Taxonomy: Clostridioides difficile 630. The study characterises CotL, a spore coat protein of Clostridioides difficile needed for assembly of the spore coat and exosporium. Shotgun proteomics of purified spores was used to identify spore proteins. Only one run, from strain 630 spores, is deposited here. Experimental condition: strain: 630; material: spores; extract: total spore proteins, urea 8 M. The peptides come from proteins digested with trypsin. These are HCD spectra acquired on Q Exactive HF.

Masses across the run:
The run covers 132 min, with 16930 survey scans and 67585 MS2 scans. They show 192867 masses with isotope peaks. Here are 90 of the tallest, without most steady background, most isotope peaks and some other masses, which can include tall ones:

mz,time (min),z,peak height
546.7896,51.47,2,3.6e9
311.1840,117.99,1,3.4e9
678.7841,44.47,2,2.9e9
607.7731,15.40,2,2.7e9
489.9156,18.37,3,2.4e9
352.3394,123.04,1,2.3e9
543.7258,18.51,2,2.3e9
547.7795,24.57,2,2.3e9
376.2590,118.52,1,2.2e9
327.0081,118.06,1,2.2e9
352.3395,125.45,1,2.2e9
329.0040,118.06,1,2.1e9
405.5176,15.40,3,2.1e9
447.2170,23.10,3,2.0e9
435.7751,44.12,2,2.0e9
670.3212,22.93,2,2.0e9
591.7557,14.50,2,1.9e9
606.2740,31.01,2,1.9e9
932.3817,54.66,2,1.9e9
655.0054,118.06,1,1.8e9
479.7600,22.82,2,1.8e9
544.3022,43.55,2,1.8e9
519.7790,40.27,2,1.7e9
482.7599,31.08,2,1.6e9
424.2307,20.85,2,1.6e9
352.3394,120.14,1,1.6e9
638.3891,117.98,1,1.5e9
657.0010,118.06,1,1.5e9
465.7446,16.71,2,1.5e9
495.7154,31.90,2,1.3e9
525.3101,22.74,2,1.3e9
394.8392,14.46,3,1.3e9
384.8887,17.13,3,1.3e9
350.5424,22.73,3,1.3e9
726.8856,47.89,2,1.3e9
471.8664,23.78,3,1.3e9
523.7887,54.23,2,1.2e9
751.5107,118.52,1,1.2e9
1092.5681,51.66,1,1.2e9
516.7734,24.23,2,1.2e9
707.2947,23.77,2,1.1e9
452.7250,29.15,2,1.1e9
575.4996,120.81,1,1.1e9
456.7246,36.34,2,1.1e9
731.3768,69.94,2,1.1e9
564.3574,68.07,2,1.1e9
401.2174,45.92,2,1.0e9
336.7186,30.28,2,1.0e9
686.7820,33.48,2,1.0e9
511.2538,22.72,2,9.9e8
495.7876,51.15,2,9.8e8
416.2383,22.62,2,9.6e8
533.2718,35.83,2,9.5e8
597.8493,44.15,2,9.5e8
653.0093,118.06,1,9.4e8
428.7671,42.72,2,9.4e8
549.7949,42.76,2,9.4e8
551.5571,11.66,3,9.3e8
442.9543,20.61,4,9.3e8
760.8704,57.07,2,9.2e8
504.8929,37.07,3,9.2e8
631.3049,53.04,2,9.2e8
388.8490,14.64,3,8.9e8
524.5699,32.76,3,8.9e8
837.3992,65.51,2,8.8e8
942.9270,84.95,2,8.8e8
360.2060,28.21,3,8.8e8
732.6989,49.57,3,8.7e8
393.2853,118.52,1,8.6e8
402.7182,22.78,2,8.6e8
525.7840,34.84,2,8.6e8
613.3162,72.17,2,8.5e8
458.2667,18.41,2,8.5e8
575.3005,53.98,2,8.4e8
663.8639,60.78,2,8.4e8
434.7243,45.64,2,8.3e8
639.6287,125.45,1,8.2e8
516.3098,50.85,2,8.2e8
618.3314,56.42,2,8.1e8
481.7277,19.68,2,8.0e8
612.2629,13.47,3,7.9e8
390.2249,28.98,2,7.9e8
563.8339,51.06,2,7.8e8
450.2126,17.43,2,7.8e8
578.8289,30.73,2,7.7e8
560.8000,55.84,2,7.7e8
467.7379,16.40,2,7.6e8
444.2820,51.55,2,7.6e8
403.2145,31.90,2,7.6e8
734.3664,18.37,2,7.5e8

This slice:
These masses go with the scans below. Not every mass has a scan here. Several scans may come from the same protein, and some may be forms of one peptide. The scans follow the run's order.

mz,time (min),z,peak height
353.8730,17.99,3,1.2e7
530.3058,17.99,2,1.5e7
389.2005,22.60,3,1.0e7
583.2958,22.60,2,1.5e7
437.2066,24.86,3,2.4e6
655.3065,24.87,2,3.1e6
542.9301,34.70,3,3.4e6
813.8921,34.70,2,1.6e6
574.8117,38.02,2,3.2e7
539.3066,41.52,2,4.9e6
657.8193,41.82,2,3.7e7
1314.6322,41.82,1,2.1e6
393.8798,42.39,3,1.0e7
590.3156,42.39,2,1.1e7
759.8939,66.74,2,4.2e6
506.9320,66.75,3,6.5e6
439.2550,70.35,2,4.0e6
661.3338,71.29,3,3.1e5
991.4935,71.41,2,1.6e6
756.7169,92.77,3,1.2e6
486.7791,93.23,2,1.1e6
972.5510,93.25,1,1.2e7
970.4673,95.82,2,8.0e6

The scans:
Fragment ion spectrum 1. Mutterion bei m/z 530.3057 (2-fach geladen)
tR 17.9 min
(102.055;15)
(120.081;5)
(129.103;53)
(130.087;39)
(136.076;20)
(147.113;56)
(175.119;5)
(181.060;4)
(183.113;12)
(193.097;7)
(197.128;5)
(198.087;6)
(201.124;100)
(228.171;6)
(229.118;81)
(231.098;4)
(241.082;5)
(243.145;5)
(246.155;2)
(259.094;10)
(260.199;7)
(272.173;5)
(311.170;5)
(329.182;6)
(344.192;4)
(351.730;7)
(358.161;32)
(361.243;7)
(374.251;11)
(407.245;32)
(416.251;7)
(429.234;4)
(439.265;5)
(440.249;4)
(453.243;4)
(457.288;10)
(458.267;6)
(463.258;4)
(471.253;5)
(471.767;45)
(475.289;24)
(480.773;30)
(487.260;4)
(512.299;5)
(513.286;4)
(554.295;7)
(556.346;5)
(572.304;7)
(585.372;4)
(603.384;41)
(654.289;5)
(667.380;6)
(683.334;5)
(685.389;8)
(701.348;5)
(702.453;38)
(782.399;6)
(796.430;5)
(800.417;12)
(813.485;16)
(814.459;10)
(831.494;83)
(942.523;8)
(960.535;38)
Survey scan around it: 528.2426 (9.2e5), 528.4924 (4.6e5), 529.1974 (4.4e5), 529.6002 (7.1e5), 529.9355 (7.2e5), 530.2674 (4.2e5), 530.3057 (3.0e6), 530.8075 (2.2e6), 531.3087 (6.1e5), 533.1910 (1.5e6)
Peptide call: VEEVKNTIK
Match probability: 99%
Other possibilities: none
From: Membrane protein (CD630_19280, Q187N9)
Peak identities: 147.113 = y1 +K, 260.199 = y2 +I, 361.243 = y3 +T, 475.289 = y4 +N, 603.384 = y5 +K, 702.453 = y6 +V, 351.730 = y6(2+), 831.494 = y7 +E, 416.251 = y7(2+), 960.535 = y8 +E, 480.773 = y8(2+), 229.118 = b2 +VE, 358.161 = b3 +E, 800.417 = b7, 129.103 = y1-18, 130.087 = y1-17, 585.372 = y5-18, 813.485 = y7-18, 407.245 = y7-18(2+), 942.523 = y8-18, 471.767 = y8-18(2+), 782.399 = b7-18, 201.124 = a2, 228.171 = internal-VK, 231.098 = internal-EE-28, 241.082 = internal-EE-18, 243.145 = internal-KN, 259.094 = internal-EE, 311.170 = internal-NTI-18, 329.182 = internal-NTI, 344.192 = internal-KNT, 102.055 = Imm-E

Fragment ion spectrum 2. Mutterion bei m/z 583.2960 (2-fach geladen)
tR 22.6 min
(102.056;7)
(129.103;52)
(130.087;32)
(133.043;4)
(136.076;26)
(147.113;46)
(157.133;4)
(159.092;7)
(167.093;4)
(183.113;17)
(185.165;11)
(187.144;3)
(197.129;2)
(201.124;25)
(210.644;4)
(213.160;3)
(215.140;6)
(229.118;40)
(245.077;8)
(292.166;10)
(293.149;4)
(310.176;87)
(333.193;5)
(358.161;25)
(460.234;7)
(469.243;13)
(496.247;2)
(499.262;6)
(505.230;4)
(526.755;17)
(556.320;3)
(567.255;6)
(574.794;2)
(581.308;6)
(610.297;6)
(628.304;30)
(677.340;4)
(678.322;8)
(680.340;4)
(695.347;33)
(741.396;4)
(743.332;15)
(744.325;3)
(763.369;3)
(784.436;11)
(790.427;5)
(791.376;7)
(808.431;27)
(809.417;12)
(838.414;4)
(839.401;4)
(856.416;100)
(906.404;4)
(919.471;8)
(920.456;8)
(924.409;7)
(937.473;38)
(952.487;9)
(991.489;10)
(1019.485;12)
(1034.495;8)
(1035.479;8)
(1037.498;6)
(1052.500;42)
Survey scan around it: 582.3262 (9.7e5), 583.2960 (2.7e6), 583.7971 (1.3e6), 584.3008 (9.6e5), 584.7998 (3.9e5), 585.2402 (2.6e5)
Peptide call: LDEINRDYK
Match probability: 99%
Other possibilities: none
From: Membrane protein (CD630_19280, Q187N9)
Peak identities: 147.113 = y1 +K, 310.176 = y2 +Y, 581.308 = y4 +RD, 695.347 = y5 +N, 808.431 = y6 +I, 937.473 = y7 +E, 469.243 = y7(2+), 1052.500 = y8 +D, 526.755 = y8(2+), 229.118 = b2 +LD, 358.161 = b3 +E, 741.396 = b6 +INR, 856.416 = b7 +D, 1019.485 = b8 +Y, 129.103 = y1-18, 130.087 = y1-17, 292.166 = y2-18, 293.149 = y2-17, 677.340 = y5-18, 678.322 = y5-17, 790.427 = y6-18, 919.471 = y7-18, 920.456 = y7-17, 460.234 = y7-18(2+), 1034.495 = y8-18, 1035.479 = y8-17, 838.414 = b7-18, 201.124 = a2, 991.489 = a8, 245.077 = internal-DE, 499.262 = internal-INRD, 102.056 = Imm-E, 136.076 = Imm-Y

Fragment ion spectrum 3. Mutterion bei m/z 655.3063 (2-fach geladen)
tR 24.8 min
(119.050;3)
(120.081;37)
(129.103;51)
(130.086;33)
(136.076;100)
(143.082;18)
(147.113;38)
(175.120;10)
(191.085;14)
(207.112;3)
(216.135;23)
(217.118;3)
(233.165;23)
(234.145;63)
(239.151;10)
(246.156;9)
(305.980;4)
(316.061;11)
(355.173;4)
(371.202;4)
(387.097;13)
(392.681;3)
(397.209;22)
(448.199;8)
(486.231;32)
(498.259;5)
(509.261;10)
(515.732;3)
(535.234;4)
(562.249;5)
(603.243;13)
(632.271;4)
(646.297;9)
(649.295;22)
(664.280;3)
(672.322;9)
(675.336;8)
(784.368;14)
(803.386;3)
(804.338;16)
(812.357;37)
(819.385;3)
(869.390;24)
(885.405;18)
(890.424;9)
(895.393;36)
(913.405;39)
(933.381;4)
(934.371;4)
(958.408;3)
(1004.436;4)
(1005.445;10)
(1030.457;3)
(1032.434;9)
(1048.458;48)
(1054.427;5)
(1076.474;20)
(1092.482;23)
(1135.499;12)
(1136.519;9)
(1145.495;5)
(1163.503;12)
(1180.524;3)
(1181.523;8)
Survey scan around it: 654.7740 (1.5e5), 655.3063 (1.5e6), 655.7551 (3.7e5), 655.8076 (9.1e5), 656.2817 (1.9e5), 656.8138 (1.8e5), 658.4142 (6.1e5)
Peptide call: VRDDYYTYSK
Match probability: 99%
Other possibilities: none
From: Membrane protein (CD630_19280, Q187N9)
Peak identities: 147.113 = y1 +K, 234.145 = y2 +S, 397.209 = y3 +Y, 498.259 = y4 +T, 371.202 = b3 +VRD, 486.231 = b4 +D, 649.295 = b5 +Y, 812.357 = b6 +Y, 913.405 = b7 +T, 1076.474 = b8 +Y, 1163.503 = b9 +S, 129.103 = y1-18, 130.086 = y1-17, 216.135 = y2-18, 217.118 = y2-17, 239.151 = b2-17, 632.271 = b5-17, 895.393 = b7-18, 448.199 = b7-18(2+), 1145.495 = b9-18, 784.368 = a6, 885.405 = a7, 1135.499 = a9, 646.297 = parent-18(2+), 136.076 = Imm-Y

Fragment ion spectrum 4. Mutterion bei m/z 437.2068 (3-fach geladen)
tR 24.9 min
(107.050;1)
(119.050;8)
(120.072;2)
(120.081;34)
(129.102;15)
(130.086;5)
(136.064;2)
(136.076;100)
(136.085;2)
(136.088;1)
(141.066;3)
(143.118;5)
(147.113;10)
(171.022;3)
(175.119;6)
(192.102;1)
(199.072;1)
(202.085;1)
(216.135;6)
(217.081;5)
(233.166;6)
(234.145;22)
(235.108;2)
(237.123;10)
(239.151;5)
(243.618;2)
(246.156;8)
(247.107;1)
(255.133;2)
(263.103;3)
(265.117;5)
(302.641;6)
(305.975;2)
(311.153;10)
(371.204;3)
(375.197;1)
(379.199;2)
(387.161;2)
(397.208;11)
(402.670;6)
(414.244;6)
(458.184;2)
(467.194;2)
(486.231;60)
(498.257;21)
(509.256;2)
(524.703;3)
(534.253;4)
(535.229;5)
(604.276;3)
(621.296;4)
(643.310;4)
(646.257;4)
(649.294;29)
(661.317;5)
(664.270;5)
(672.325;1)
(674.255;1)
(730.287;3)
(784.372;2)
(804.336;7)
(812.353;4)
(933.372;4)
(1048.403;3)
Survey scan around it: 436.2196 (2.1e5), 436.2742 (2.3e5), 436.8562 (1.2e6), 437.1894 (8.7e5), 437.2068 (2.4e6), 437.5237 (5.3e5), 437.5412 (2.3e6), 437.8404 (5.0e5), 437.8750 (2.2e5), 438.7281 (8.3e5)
Same neutral mass as scan 3, at another charge and at about the same time. Recurring here: that scan's b3, b4, b5, b6, y1, y2, y3 and y4.
Peptide call: VRDDYYTYSK
Match probability: 99%
Other possibilities: none
From: Membrane protein (CD630_19280, Q187N9)
Peak identities: 147.113 = y1 +K, 234.145 = y2 +S, 397.208 = y3 +Y, 498.257 = y4 +T, 661.317 = y5 +Y, 371.204 = b3 +VRD, 486.231 = b4 +D, 243.618 = b4(2+), 649.294 = b5 +Y, 812.353 = b6 +Y, 129.102 = y1-18, 130.086 = y1-17, 216.135 = y2-18, 379.199 = y3-18, 643.310 = y5-18, 239.151 = b2-17, 120.081 = b2-17(2+), 235.108 = b4-17(2+), 621.296 = a5, 237.123 = internal-YT-28, 247.107 = internal-YT-18, 265.117 = internal-YT, 387.161 = internal-RDD, 136.076 = Imm-Y

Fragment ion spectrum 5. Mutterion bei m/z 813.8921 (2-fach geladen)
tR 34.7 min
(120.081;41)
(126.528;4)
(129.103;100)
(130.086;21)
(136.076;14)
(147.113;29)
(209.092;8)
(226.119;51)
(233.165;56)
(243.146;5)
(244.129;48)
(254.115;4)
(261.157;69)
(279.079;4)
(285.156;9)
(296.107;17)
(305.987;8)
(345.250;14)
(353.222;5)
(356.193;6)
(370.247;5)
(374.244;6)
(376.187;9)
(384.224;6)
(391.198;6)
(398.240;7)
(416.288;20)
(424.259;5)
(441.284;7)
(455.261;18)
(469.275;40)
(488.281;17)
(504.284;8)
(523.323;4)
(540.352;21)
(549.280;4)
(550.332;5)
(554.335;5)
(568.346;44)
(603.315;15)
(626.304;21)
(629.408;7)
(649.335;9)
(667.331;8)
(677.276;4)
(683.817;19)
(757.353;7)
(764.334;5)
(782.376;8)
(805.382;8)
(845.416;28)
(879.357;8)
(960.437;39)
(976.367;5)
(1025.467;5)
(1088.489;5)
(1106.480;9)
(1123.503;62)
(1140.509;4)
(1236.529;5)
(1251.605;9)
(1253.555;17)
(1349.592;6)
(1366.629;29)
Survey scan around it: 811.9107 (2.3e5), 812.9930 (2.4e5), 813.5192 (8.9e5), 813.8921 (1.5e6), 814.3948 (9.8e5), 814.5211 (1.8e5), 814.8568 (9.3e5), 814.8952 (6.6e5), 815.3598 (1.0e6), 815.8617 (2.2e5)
Peptide call: LFDKYDNQDNINK
Match probability: 99%
Other possibilities: none
From: Membrane protein (CD630_19280, Q187N9)
Peak identities: 147.113 = y1 +K, 374.244 = y3 +IN, 488.281 = y4 +N, 603.315 = y5 +D, 845.416 = y7 +NQ, 960.437 = y8 +D, 1123.503 = y9 +Y, 1251.605 = y10 +K, 626.304 = y10(2+), 757.353 = y12(2+) +FD, 261.157 = b2 +LF, 376.187 = b3 +D, 504.284 = b4 +K, 782.376 = b6 +YD, 1253.555 = b10, 1366.629 = b11 +I, 683.817 = b11(2+), 129.103 = y1-18, 130.086 = y1-17, 244.129 = y2-17, 1106.480 = y9-17, 243.146 = b2-18, 649.335 = b5-18, 1236.529 = b10-17, 1349.592 = b11-17, 233.165 = a2, 805.382 = parent-17(2+), 391.198 = internal-FDK, 120.081 = Imm-F, 136.076 = Imm-Y

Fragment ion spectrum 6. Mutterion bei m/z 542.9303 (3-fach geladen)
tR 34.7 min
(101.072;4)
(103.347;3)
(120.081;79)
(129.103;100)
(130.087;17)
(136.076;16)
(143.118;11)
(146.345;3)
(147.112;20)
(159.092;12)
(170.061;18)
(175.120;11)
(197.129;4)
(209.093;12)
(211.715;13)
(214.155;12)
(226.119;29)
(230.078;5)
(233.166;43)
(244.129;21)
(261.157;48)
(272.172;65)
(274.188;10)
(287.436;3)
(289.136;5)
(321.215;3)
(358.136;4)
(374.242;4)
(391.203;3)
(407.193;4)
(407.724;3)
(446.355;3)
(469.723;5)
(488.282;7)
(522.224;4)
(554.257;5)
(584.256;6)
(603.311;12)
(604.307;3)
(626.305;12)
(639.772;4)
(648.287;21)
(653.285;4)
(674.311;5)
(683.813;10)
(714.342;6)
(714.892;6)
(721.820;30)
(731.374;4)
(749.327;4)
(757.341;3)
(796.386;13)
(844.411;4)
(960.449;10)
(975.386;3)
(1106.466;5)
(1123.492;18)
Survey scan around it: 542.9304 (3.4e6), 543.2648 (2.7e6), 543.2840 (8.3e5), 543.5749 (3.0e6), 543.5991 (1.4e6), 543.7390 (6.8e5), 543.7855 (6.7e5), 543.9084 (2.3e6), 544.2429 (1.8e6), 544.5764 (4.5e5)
Same neutral mass as scan 5, in a different charge state and at about the same time. Shared peaks include that scan's y1, y3, y4, y5, y8, y9, y10(2+) and y12(2+).
Peptide call: LFDKYDNQDNINK
Match probability: 99%
Other possibilities: none
From: Membrane protein (CD630_19280, Q187N9)
Peak identities: 147.112 = y1 +K, 374.242 = y3 +IN, 488.282 = y4 +N, 603.311 = y5 +D, 731.374 = y6 +Q, 960.449 = y8 +DN, 1123.492 = y9 +Y, 626.305 = y10(2+) +K, 757.341 = y12(2+) +FD, 261.157 = b2 +LF, 683.813 = b11(2+), 129.103 = y1-18, 130.087 = y1-17, 244.129 = y2-17, 714.342 = y6-17, 1106.466 = y9-17, 233.166 = a2, 230.078 = internal-DN, 358.136 = internal-DNQ, 407.193 = internal-DKY, 554.257 = internal-FDKY, 101.072 = Imm-Q, 120.081 = Imm-F, 136.076 = Imm-Y

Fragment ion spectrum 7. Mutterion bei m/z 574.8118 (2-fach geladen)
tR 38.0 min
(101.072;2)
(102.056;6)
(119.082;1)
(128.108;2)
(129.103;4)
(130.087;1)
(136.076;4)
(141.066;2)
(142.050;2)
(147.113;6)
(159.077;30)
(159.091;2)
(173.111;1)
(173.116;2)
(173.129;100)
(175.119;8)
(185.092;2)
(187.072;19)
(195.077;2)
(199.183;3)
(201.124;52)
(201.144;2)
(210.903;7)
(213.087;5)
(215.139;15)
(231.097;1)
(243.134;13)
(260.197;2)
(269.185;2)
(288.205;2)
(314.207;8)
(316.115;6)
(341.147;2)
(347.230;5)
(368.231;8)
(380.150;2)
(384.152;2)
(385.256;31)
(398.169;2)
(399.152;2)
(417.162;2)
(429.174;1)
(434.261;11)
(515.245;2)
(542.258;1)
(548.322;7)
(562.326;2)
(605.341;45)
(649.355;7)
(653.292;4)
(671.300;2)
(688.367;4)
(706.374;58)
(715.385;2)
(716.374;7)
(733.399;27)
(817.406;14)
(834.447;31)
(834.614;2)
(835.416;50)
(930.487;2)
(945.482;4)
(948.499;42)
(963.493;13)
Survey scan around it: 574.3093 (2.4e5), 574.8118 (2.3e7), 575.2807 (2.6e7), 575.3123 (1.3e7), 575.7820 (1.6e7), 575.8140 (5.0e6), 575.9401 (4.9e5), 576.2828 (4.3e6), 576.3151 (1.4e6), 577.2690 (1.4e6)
Peptide call: SLLEGSQSSIK
Match probability: 99%
Other possibilities: none
From: Membrane protein (CD630_19280, Q187N9)
Peak identities: 147.113 = y1 +K, 260.197 = y2 +I, 347.230 = y3 +S, 434.261 = y4 +S, 649.355 = y6 +SQ, 706.374 = y7 +G, 835.416 = y8 +E, 948.499 = y9 +L, 201.124 = b2 +SL, 314.207 = b3 +L, 129.103 = y1-18, 130.087 = y1-17, 688.367 = y7-18, 817.406 = y8-18, 930.487 = y9-18, 173.129 = a2, 159.077 = internal-EG-28, 187.072 = internal-EG, 215.139 = internal-LE-28, 243.134 = internal-LE, 101.072 = Imm-Q, 102.056 = Imm-E

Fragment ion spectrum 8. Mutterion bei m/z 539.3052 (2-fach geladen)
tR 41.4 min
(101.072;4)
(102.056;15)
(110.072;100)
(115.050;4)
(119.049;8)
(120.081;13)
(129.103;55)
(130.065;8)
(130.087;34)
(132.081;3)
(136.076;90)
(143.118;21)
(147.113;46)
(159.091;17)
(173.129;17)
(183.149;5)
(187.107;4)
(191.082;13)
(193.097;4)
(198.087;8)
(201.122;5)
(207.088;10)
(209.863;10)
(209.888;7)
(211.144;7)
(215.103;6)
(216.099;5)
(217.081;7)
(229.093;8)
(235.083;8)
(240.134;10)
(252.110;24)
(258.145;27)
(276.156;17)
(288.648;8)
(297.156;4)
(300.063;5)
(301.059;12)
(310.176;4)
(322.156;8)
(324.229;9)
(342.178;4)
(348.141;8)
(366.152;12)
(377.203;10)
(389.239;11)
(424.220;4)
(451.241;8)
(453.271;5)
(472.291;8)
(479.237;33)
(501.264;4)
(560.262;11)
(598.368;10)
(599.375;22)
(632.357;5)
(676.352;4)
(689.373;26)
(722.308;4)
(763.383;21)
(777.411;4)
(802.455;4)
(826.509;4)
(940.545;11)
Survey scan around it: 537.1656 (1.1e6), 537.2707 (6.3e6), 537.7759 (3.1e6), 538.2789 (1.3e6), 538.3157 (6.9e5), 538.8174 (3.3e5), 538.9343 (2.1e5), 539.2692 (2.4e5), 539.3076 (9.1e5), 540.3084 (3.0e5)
Peptide call: HNNLPLLEK
Match probability: 99%
Other possibilities: none
From: Membrane protein (CD630_19280, Q187N9)
Peak identities: 147.113 = y1 +K, 276.156 = y2 +E, 389.239 = y3 +L, 599.375 = y5 +PL, 826.509 = y7 +NL, 940.545 = y8 +N, 252.110 = b2 +HN, 366.152 = b3 +N, 479.237 = b4 +L, 288.648 = b5(2+) +P, 689.373 = b6 +L, 802.455 = b7 +L, 129.103 = y1-18, 130.087 = y1-17, 258.145 = y2-18, 235.083 = b2-17, 348.141 = b3-18, 451.241 = a4, 183.149 = internal-LP-28, 211.144 = internal-LP, 229.093 = internal-NN, 324.229 = internal-LPL, 342.178 = internal-NNL, 453.271 = internal-PLLE, 102.056 = Imm-E, 110.072 = Imm-H

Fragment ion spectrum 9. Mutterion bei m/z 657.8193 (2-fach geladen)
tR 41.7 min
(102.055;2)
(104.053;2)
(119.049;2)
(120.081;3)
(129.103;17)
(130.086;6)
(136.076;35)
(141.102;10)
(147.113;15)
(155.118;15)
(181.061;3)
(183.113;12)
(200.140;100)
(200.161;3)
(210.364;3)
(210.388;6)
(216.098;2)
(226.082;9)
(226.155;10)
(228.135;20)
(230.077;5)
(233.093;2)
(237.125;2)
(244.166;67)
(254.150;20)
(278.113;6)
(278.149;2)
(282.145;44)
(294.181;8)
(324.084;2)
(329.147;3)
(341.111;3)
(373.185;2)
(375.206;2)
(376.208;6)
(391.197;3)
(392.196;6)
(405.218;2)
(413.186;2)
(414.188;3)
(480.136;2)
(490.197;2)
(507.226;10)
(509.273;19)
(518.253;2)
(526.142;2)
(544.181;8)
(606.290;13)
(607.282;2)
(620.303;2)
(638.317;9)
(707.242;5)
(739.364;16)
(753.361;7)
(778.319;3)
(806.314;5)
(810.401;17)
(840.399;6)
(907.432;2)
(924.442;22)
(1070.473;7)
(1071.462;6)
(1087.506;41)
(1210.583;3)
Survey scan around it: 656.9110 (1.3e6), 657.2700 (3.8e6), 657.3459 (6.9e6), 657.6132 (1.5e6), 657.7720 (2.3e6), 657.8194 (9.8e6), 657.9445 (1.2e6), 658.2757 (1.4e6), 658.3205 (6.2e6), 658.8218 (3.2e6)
Peptide call: NIYNATESQFK
Match probability: 99%
Other possibilities: none
From: Membrane protein (CD630_19280, Q187N9)
Peak identities: 147.113 = y1 +K, 294.181 = y2 +F, 509.273 = y4 +SQ, 638.317 = y5 +E, 739.364 = y6 +T, 810.401 = y7 +A, 924.442 = y8 +N, 1087.506 = y9 +Y, 228.135 = b2 +NI, 391.197 = b3 +Y, 129.103 = y1-18, 130.086 = y1-17, 405.218 = y3-17, 620.303 = y5-18, 1070.473 = y9-17, 373.185 = b3-18, 200.140 = a2, 216.098 = internal-SQ, 278.113 = internal-YN, 102.055 = Imm-E, 120.081 = Imm-F, 136.076 = Imm-Y

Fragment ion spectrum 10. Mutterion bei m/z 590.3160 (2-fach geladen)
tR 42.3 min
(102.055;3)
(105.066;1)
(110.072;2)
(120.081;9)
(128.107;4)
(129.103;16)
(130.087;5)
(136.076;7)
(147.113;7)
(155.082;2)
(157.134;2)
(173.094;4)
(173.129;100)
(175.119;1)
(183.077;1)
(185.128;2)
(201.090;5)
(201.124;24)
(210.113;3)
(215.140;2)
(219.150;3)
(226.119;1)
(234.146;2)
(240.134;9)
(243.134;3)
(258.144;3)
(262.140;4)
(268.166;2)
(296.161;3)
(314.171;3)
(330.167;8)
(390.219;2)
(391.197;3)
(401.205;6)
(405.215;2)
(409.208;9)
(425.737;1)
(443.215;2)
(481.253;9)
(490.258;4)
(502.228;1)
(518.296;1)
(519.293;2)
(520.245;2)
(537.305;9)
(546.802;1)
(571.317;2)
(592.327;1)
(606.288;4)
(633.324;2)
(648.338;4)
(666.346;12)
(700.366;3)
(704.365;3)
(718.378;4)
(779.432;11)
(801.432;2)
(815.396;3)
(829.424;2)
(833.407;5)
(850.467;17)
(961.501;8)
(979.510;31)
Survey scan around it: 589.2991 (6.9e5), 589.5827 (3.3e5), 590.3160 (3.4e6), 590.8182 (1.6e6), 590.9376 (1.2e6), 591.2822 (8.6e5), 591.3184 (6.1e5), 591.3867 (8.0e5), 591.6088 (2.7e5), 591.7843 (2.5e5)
Peptide call: SIEAIEKFDK
Match probability: 99%
Other possibilities: none
From: Membrane protein (CD630_19280, Q187N9)
Peak identities: 147.113 = y1 +K, 262.140 = y2 +D, 409.208 = y3 +F, 537.305 = y4 +K, 666.346 = y5 +E, 779.432 = y6 +I, 390.219 = y6(2+), 850.467 = y7 +A, 425.737 = y7(2+), 979.510 = y8 +E, 490.258 = y8(2+), 546.802 = y9(2+) +I, 201.124 = b2 +SI, 330.167 = b3 +E, 401.205 = b4 +A, 129.103 = y1-18, 130.087 = y1-17, 391.197 = y3-18, 519.293 = y4-18, 648.338 = y5-18, 961.501 = y8-18, 481.253 = y8-18(2+), 173.129 = a2, 157.134 = internal-AI-28, 185.128 = internal-AI, 215.140 = internal-IE-28, 240.134 = internal-EK-18, 243.134 = internal-IE, 258.144 = internal-EK, 296.161 = internal-IEA-18, 314.171 = internal-IEA, 405.215 = internal-EKF, 443.215 = internal-EAIE, 518.296 = internal-IEKF, 102.055 = Imm-E, 120.081 = Imm-F

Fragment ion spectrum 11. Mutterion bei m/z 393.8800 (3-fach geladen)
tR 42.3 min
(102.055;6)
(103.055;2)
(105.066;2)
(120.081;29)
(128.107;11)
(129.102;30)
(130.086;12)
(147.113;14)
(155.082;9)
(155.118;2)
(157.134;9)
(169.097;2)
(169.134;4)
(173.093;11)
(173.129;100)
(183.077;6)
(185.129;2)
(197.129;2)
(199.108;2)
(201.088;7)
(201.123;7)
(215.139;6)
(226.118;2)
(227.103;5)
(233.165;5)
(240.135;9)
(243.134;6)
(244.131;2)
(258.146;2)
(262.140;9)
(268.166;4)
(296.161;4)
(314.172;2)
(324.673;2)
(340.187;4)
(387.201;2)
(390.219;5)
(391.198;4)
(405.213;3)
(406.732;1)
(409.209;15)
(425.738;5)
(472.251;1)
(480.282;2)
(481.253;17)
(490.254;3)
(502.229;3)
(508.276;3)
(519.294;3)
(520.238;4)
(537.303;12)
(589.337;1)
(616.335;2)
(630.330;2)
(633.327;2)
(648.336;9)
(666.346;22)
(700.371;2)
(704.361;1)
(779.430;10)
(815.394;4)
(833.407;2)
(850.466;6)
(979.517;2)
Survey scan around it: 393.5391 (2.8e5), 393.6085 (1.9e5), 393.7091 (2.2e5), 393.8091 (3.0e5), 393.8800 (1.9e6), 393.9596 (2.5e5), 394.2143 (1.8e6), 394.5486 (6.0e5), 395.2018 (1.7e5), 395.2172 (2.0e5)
The same neutral mass as scan 10, in a different charge state and at about the same time. The peaks in common include that scan's y4, y5, y6, y6(2+), y7, y7(2+), y8 and y8(2+).
Peptide call: SIEAIEKFDK
Match probability: 99%
Other possibilities: none
From: Membrane protein (CD630_19280, Q187N9)
Peak identities: 147.113 = y1 +K, 262.140 = y2 +D, 409.209 = y3 +F, 537.303 = y4 +K, 666.346 = y5 +E, 779.430 = y6 +I, 390.219 = y6(2+), 850.466 = y7 +A, 425.738 = y7(2+), 979.517 = y8 +E, 490.254 = y8(2+), 201.123 = b2 +SI, 129.102 = y1-18, 130.086 = y1-17, 244.131 = y2-18, 391.198 = y3-18, 519.294 = y4-18, 648.336 = y5-18, 324.673 = y5-18(2+), 481.253 = y8-18(2+), 173.129 = a2, 157.134 = internal-AI-28, 173.093 = internal-EA-28, 183.077 = internal-EA-18, 185.129 = internal-AI, 201.088 = internal-EA, 215.139 = internal-IE-28, 240.135 = internal-EK-18, 243.134 = internal-IE, 258.146 = internal-EK, 296.161 = internal-IEA-18, 314.172 = internal-IEA, 387.201 = internal-EKF-18, 405.213 = internal-EKF, 520.238 = internal-EKFD, 102.055 = Imm-E, 120.081 = Imm-F

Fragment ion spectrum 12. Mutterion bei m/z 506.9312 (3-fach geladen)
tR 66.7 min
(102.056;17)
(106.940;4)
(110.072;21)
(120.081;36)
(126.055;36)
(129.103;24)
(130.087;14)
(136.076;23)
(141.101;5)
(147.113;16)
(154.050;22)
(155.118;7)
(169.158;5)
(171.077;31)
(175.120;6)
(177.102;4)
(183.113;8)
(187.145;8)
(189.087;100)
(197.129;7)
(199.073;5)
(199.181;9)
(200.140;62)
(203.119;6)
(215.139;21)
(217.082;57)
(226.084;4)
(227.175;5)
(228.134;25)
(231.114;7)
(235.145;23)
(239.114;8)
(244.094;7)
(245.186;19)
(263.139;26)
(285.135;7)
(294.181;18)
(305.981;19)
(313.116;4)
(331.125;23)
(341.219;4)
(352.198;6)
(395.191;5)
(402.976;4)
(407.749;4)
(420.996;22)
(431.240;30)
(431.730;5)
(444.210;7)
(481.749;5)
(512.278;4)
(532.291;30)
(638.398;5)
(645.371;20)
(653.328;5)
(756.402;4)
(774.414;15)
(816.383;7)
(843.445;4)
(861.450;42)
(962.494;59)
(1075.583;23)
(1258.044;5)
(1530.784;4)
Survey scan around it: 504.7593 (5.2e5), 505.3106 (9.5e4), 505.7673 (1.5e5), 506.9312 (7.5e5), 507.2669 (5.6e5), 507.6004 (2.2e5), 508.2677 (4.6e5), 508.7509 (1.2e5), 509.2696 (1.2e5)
Peptide call: SENLLTSEITHFK
Match probability: 99%
Other possibilities: none
From: Membrane protein (CD630_19280, Q187N9)
Peak identities: 147.113 = y1 +K, 294.181 = y2 +F, 431.240 = y3 +H, 532.291 = y4 +T, 645.371 = y5 +I, 774.414 = y6 +E, 861.450 = y7 +S, 962.494 = y8 +T, 481.749 = y8(2+), 1075.583 = y9 +L, 217.082 = b2 +SE, 331.125 = b3 +N, 444.210 = b4 +L, 129.103 = y1-18, 130.087 = y1-17, 756.402 = y6-18, 199.073 = b2-18, 313.116 = b3-18, 189.087 = a2, 187.145 = internal-LT-28, 197.129 = internal-LT-18, 199.181 = internal-LL-28, 200.140 = internal-NL-28, 215.139 = internal-LT, 226.084 = internal-EN-18, 227.175 = internal-LL, 228.134 = internal-NL, 239.114 = internal-TH, 244.094 = internal-EN, 285.135 = internal-HF, 341.219 = internal-NLL, 352.198 = internal-ITH, 102.056 = Imm-E, 110.072 = Imm-H, 120.081 = Imm-F

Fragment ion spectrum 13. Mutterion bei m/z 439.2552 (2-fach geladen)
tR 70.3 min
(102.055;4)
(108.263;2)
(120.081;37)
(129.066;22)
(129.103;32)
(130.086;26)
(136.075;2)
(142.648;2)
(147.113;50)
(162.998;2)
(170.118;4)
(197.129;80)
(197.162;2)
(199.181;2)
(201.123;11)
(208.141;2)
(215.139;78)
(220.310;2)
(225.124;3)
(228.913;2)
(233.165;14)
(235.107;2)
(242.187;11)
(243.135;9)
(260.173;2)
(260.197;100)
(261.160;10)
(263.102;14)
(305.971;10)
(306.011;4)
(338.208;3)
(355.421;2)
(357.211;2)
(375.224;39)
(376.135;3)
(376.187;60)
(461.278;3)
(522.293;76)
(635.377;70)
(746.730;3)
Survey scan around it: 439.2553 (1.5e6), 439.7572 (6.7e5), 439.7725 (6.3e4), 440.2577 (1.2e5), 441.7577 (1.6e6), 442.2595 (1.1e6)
Peptide call: EILFDIK
Match probability: 65%
Other possibilities: EILFDLK (30%)
The I/L forms fit the peaks equally well.
From: Membrane protein (CD630_19280, Q187N9)
Peak identities (best match): 147.113 = y1 +K, 260.197 = y2 +I, 375.224 = y3 +D, 522.293 = y4 +F, 635.377 = y5 +L, 243.135 = b2 +EI, 129.103 = y1-18, 130.086 = y1-17, 242.187 = y2-18, 357.211 = y3-18, 225.124 = b2-18, 338.208 = b3-18, 102.055 = a1, 215.139 = a2, 233.165 = internal-LF-28, 235.107 = internal-FD-28, 261.160 = internal-LF, 263.102 = internal-FD, 376.187 = internal-LFD, 120.081 = Imm-F

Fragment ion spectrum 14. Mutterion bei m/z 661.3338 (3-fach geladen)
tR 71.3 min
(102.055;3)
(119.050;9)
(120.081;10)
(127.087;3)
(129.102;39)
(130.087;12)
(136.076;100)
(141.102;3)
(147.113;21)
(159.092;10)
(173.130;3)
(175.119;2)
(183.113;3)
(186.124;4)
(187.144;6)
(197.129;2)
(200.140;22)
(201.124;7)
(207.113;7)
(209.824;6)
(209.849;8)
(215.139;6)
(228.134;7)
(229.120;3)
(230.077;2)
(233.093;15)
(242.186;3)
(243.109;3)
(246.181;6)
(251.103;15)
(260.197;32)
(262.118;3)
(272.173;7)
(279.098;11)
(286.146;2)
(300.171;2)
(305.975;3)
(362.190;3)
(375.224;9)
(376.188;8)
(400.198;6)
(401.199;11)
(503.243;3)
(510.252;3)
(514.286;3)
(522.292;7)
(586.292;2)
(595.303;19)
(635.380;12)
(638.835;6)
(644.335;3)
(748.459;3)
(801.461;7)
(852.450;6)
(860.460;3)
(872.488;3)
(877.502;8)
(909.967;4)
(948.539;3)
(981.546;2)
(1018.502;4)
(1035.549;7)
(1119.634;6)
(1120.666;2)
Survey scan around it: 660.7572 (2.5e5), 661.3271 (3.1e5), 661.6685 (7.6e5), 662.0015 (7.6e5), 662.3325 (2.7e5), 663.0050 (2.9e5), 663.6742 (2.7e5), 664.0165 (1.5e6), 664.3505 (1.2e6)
Peptide call: YDNQDNINKEILFDIK
Match probability: 99%
Other possibilities: none
From: Membrane protein (CD630_19280, Q187N9)
Peak identities: 147.113 = y1 +K, 260.197 = y2 +I, 375.224 = y3 +D, 522.292 = y4 +F, 635.380 = y5 +L, 748.459 = y6 +I, 877.502 = y7 +E, 1119.634 = y9 +NK, 852.450 = y14(2+), 909.967 = y15(2+) +D, 279.098 = b2 +YD, 129.102 = y1-18, 130.087 = y1-17, 242.186 = y2-18, 251.103 = a2, 200.140 = internal-NI-28, 201.124 = internal-DI-28, 228.134 = internal-NI, 229.120 = internal-DI, 230.077 = internal-DN, 243.109 = internal-NQ, 376.188 = internal-LFD, 102.055 = Imm-E, 120.081 = Imm-F, 136.076 = Imm-Y

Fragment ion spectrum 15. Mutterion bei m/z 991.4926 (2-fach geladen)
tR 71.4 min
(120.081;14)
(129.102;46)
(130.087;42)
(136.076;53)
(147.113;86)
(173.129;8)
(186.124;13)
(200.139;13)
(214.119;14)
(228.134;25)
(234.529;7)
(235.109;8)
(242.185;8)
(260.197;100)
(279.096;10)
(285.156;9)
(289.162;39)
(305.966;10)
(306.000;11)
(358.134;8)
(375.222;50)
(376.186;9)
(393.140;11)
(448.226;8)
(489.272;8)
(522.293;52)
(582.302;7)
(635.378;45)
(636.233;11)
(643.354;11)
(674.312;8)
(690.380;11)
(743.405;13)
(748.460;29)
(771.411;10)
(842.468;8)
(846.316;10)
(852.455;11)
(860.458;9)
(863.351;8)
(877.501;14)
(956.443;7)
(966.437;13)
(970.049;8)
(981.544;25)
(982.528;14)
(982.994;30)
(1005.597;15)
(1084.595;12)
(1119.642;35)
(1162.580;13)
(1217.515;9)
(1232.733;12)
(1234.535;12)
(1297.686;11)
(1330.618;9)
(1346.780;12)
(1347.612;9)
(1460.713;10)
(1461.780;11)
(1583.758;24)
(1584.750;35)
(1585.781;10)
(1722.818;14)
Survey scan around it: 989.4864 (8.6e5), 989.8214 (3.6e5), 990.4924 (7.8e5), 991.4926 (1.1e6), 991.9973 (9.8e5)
The same neutral mass as scan 14, in a different charge state and at about the same time. Recurring here: that scan's y2, y3, y4, y5, y6, y7, y9 and y14(2+).
Peptide call: YDNQDNINKEILFDIK
Match probability: 99%
Other possibilities: none
From: Membrane protein (CD630_19280, Q187N9)
Peak identities: 147.113 = y1 +K, 260.197 = y2 +I, 375.222 = y3 +D, 522.293 = y4 +F, 635.378 = y5 +L, 748.460 = y6 +I, 877.501 = y7 +E, 1005.597 = y8 +K, 1119.642 = y9 +N, 1232.733 = y10 +I, 1346.780 = y11 +N, 1461.780 = y12 +D, 852.455 = y14(2+) +NQ, 279.096 = b2 +YD, 393.140 = b3 +N, 636.233 = b5 +QD, 863.351 = b7 +NI, 1234.535 = b10 +NKE, 1347.612 = b11 +I, 674.312 = b11(2+), 1460.713 = b12 +L, 1722.818 = b14 +FD, 129.102 = y1-18, 130.087 = y1-17, 242.185 = y2-18, 846.316 = b7-17, 1217.515 = b10-17, 982.994 = parent-17(2+), 200.139 = internal-NI-28, 228.134 = internal-NI, 358.134 = internal-DNQ, 376.186 = internal-LFD, 489.272 = internal-ILFD, 120.081 = Imm-F, 136.076 = Imm-Y

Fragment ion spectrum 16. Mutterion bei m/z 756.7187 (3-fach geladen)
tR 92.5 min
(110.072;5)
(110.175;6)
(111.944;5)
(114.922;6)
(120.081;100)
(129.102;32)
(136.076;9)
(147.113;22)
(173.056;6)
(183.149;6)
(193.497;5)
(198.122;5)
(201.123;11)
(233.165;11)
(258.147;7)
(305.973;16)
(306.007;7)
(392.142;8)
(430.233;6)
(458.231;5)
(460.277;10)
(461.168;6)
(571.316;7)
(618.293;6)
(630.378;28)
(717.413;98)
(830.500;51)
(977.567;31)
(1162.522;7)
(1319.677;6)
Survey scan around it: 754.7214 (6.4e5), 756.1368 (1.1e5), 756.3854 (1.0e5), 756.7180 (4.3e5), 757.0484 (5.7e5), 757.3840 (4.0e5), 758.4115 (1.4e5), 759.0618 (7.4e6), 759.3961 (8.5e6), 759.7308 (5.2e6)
Peptide call: ISKDLNDFNDEFISGIEALK
Match probability: 90%
Other possibilities: none
From: Membrane protein (CD630_19280, Q187N9)
Peak identities: 147.113 = y1 +K, 460.277 = y4 +EAL, 630.378 = y6 +GI, 717.413 = y7 +S, 830.500 = y8 +I, 977.567 = y9 +F, 201.123 = b2 +IS, 129.102 = y1-18, 458.231 = b8-18(2+), 258.147 = internal-ISG, 392.142 = internal-DEF, 120.081 = Imm-F

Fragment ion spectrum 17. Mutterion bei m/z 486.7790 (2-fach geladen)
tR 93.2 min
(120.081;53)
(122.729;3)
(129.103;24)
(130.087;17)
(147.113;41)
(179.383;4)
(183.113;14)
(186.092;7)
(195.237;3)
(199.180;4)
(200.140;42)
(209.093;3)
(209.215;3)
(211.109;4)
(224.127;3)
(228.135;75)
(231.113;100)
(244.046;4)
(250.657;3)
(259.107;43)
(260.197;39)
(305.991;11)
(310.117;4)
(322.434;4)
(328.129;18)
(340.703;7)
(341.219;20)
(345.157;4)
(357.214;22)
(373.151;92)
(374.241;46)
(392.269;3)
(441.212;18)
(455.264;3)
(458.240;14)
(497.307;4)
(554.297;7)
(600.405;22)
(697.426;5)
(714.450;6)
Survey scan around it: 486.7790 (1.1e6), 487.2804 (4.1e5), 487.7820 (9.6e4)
Peptide call: (-17.03)-QFNILNIK
Match probability: 99%
Other possibilities: none
From: Membrane protein (CD630_19280, Q187N9)
Peak identities: 147.113 = y1 +K, 260.197 = y2 +I, 374.241 = y3 +N, 600.405 = y5 +IL, 714.450 = y6 +N, 259.107 = b2 +(-17.03)-QF, 373.151 = b3 +N, 129.103 = y1-18, 130.087 = y1-17, 357.214 = y3-17, 697.426 = y6-17, 231.113 = a2, 345.157 = a3, 200.140 = internal-NI-28, 228.135 = internal-NI, 341.219 = internal-NIL, 455.264 = internal-NILN, 120.081 = Imm-F

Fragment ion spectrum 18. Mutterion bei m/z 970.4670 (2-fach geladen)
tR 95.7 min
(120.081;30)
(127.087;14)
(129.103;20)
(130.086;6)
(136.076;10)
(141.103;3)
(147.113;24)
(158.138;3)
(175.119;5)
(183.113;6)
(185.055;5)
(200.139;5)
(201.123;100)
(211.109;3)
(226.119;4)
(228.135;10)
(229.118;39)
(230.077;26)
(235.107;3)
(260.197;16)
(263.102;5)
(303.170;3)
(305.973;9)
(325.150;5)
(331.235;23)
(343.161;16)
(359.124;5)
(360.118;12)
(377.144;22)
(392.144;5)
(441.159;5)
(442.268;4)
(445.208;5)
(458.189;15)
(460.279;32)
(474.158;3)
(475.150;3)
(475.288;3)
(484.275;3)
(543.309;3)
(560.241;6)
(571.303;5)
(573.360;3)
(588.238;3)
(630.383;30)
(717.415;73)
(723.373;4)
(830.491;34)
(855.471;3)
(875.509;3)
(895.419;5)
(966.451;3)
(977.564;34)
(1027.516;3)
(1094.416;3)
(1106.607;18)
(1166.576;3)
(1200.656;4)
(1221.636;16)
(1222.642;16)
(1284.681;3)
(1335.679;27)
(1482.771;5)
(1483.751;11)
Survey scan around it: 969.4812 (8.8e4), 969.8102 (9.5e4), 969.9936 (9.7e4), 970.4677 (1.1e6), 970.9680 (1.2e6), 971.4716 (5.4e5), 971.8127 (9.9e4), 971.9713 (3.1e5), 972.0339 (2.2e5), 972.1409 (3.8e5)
Against scan 16, this peptide measures about 328.21 Da lighter. The peaks in common include that scan's y1, y4, y6, y7, y8 and y9.
Peptide call: DLNDFNDEFISGIEALK
Match probability: 99%
Other possibilities: none
From: Membrane protein (CD630_19280, Q187N9)
Peak identities: 147.113 = y1 +K, 260.197 = y2 +L, 331.235 = y3 +A, 460.279 = y4 +E, 573.360 = y5 +I, 630.383 = y6 +G, 717.415 = y7 +S, 830.491 = y8 +I, 977.564 = y9 +F, 1106.607 = y10 +E, 1221.636 = y11 +D, 1335.679 = y12 +N, 229.118 = b2 +DL, 343.161 = b3 +N, 458.189 = b4 +D, 129.103 = y1-18, 130.086 = y1-17, 442.268 = y4-18, 211.109 = b2-18, 325.150 = b3-18, 441.159 = b4-17, 201.123 = a2, 200.139 = internal-LN-28, 228.135 = internal-LN, 230.077 = internal-ND, 235.107 = internal-DF-28, 263.102 = internal-DF, 377.144 = internal-NDF, 392.144 = internal-DEF, 120.081 = Imm-F, 1222.642 = y11 M+1

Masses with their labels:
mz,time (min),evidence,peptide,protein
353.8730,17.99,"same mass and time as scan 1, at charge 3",VEEVKNTIK,Membrane protein (Q187N9)
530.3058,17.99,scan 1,VEEVKNTIK,Membrane protein (Q187N9)
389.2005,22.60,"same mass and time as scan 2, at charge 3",LDEINRDYK,Membrane protein (Q187N9)
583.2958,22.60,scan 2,LDEINRDYK,Membrane protein (Q187N9)
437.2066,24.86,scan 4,VRDDYYTYSK,Membrane protein (Q187N9)
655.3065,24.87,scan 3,VRDDYYTYSK,Membrane protein (Q187N9)
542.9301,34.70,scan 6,LFDKYDNQDNINK,Membrane protein (Q187N9)
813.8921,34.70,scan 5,LFDKYDNQDNINK,Membrane protein (Q187N9)
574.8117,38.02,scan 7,SLLEGSQSSIK,Membrane protein (Q187N9)
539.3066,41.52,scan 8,HNNLPLLEK,Membrane protein (Q187N9)
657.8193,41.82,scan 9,NIYNATESQFK,Membrane protein (Q187N9)
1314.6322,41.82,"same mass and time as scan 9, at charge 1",NIYNATESQFK,Membrane protein (Q187N9)
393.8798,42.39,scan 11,SIEAIEKFDK,Membrane protein (Q187N9)
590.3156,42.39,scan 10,SIEAIEKFDK,Membrane protein (Q187N9)
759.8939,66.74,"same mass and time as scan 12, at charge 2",SENLLTSEITHFK,Membrane protein (Q187N9)
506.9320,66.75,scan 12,SENLLTSEITHFK,Membrane protein (Q187N9)
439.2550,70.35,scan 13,EILFDIK (I or L uncertain),Membrane protein (Q187N9)
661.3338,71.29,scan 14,YDNQDNINKEILFDIK,Membrane protein (Q187N9)
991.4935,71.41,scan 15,YDNQDNINKEILFDIK,Membrane protein (Q187N9)
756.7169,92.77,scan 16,ISKDLNDFNDEFISGIEALK,Membrane protein (Q187N9)
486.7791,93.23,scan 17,(-17.03)-QFNILNIK,Membrane protein (Q187N9)
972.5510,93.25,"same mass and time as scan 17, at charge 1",(-17.03)-QFNILNIK,Membrane protein (Q187N9)
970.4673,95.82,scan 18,DLNDFNDEFISGIEALK,Membrane protein (Q187N9)

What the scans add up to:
- Scans 1, 2, 3, 4, 5, 6, 7, 8, 9, 10, 11, 12, 13, 14, 15, 16, 17 and 18: 14 peptides of Membrane protein (CD630_19280, Q187N9). These scans cover residues 47-55, 63-72, 94-102, 185-197, 205-213, 218-258, 270-277, 281-300 and 305-315 of its 452 residues.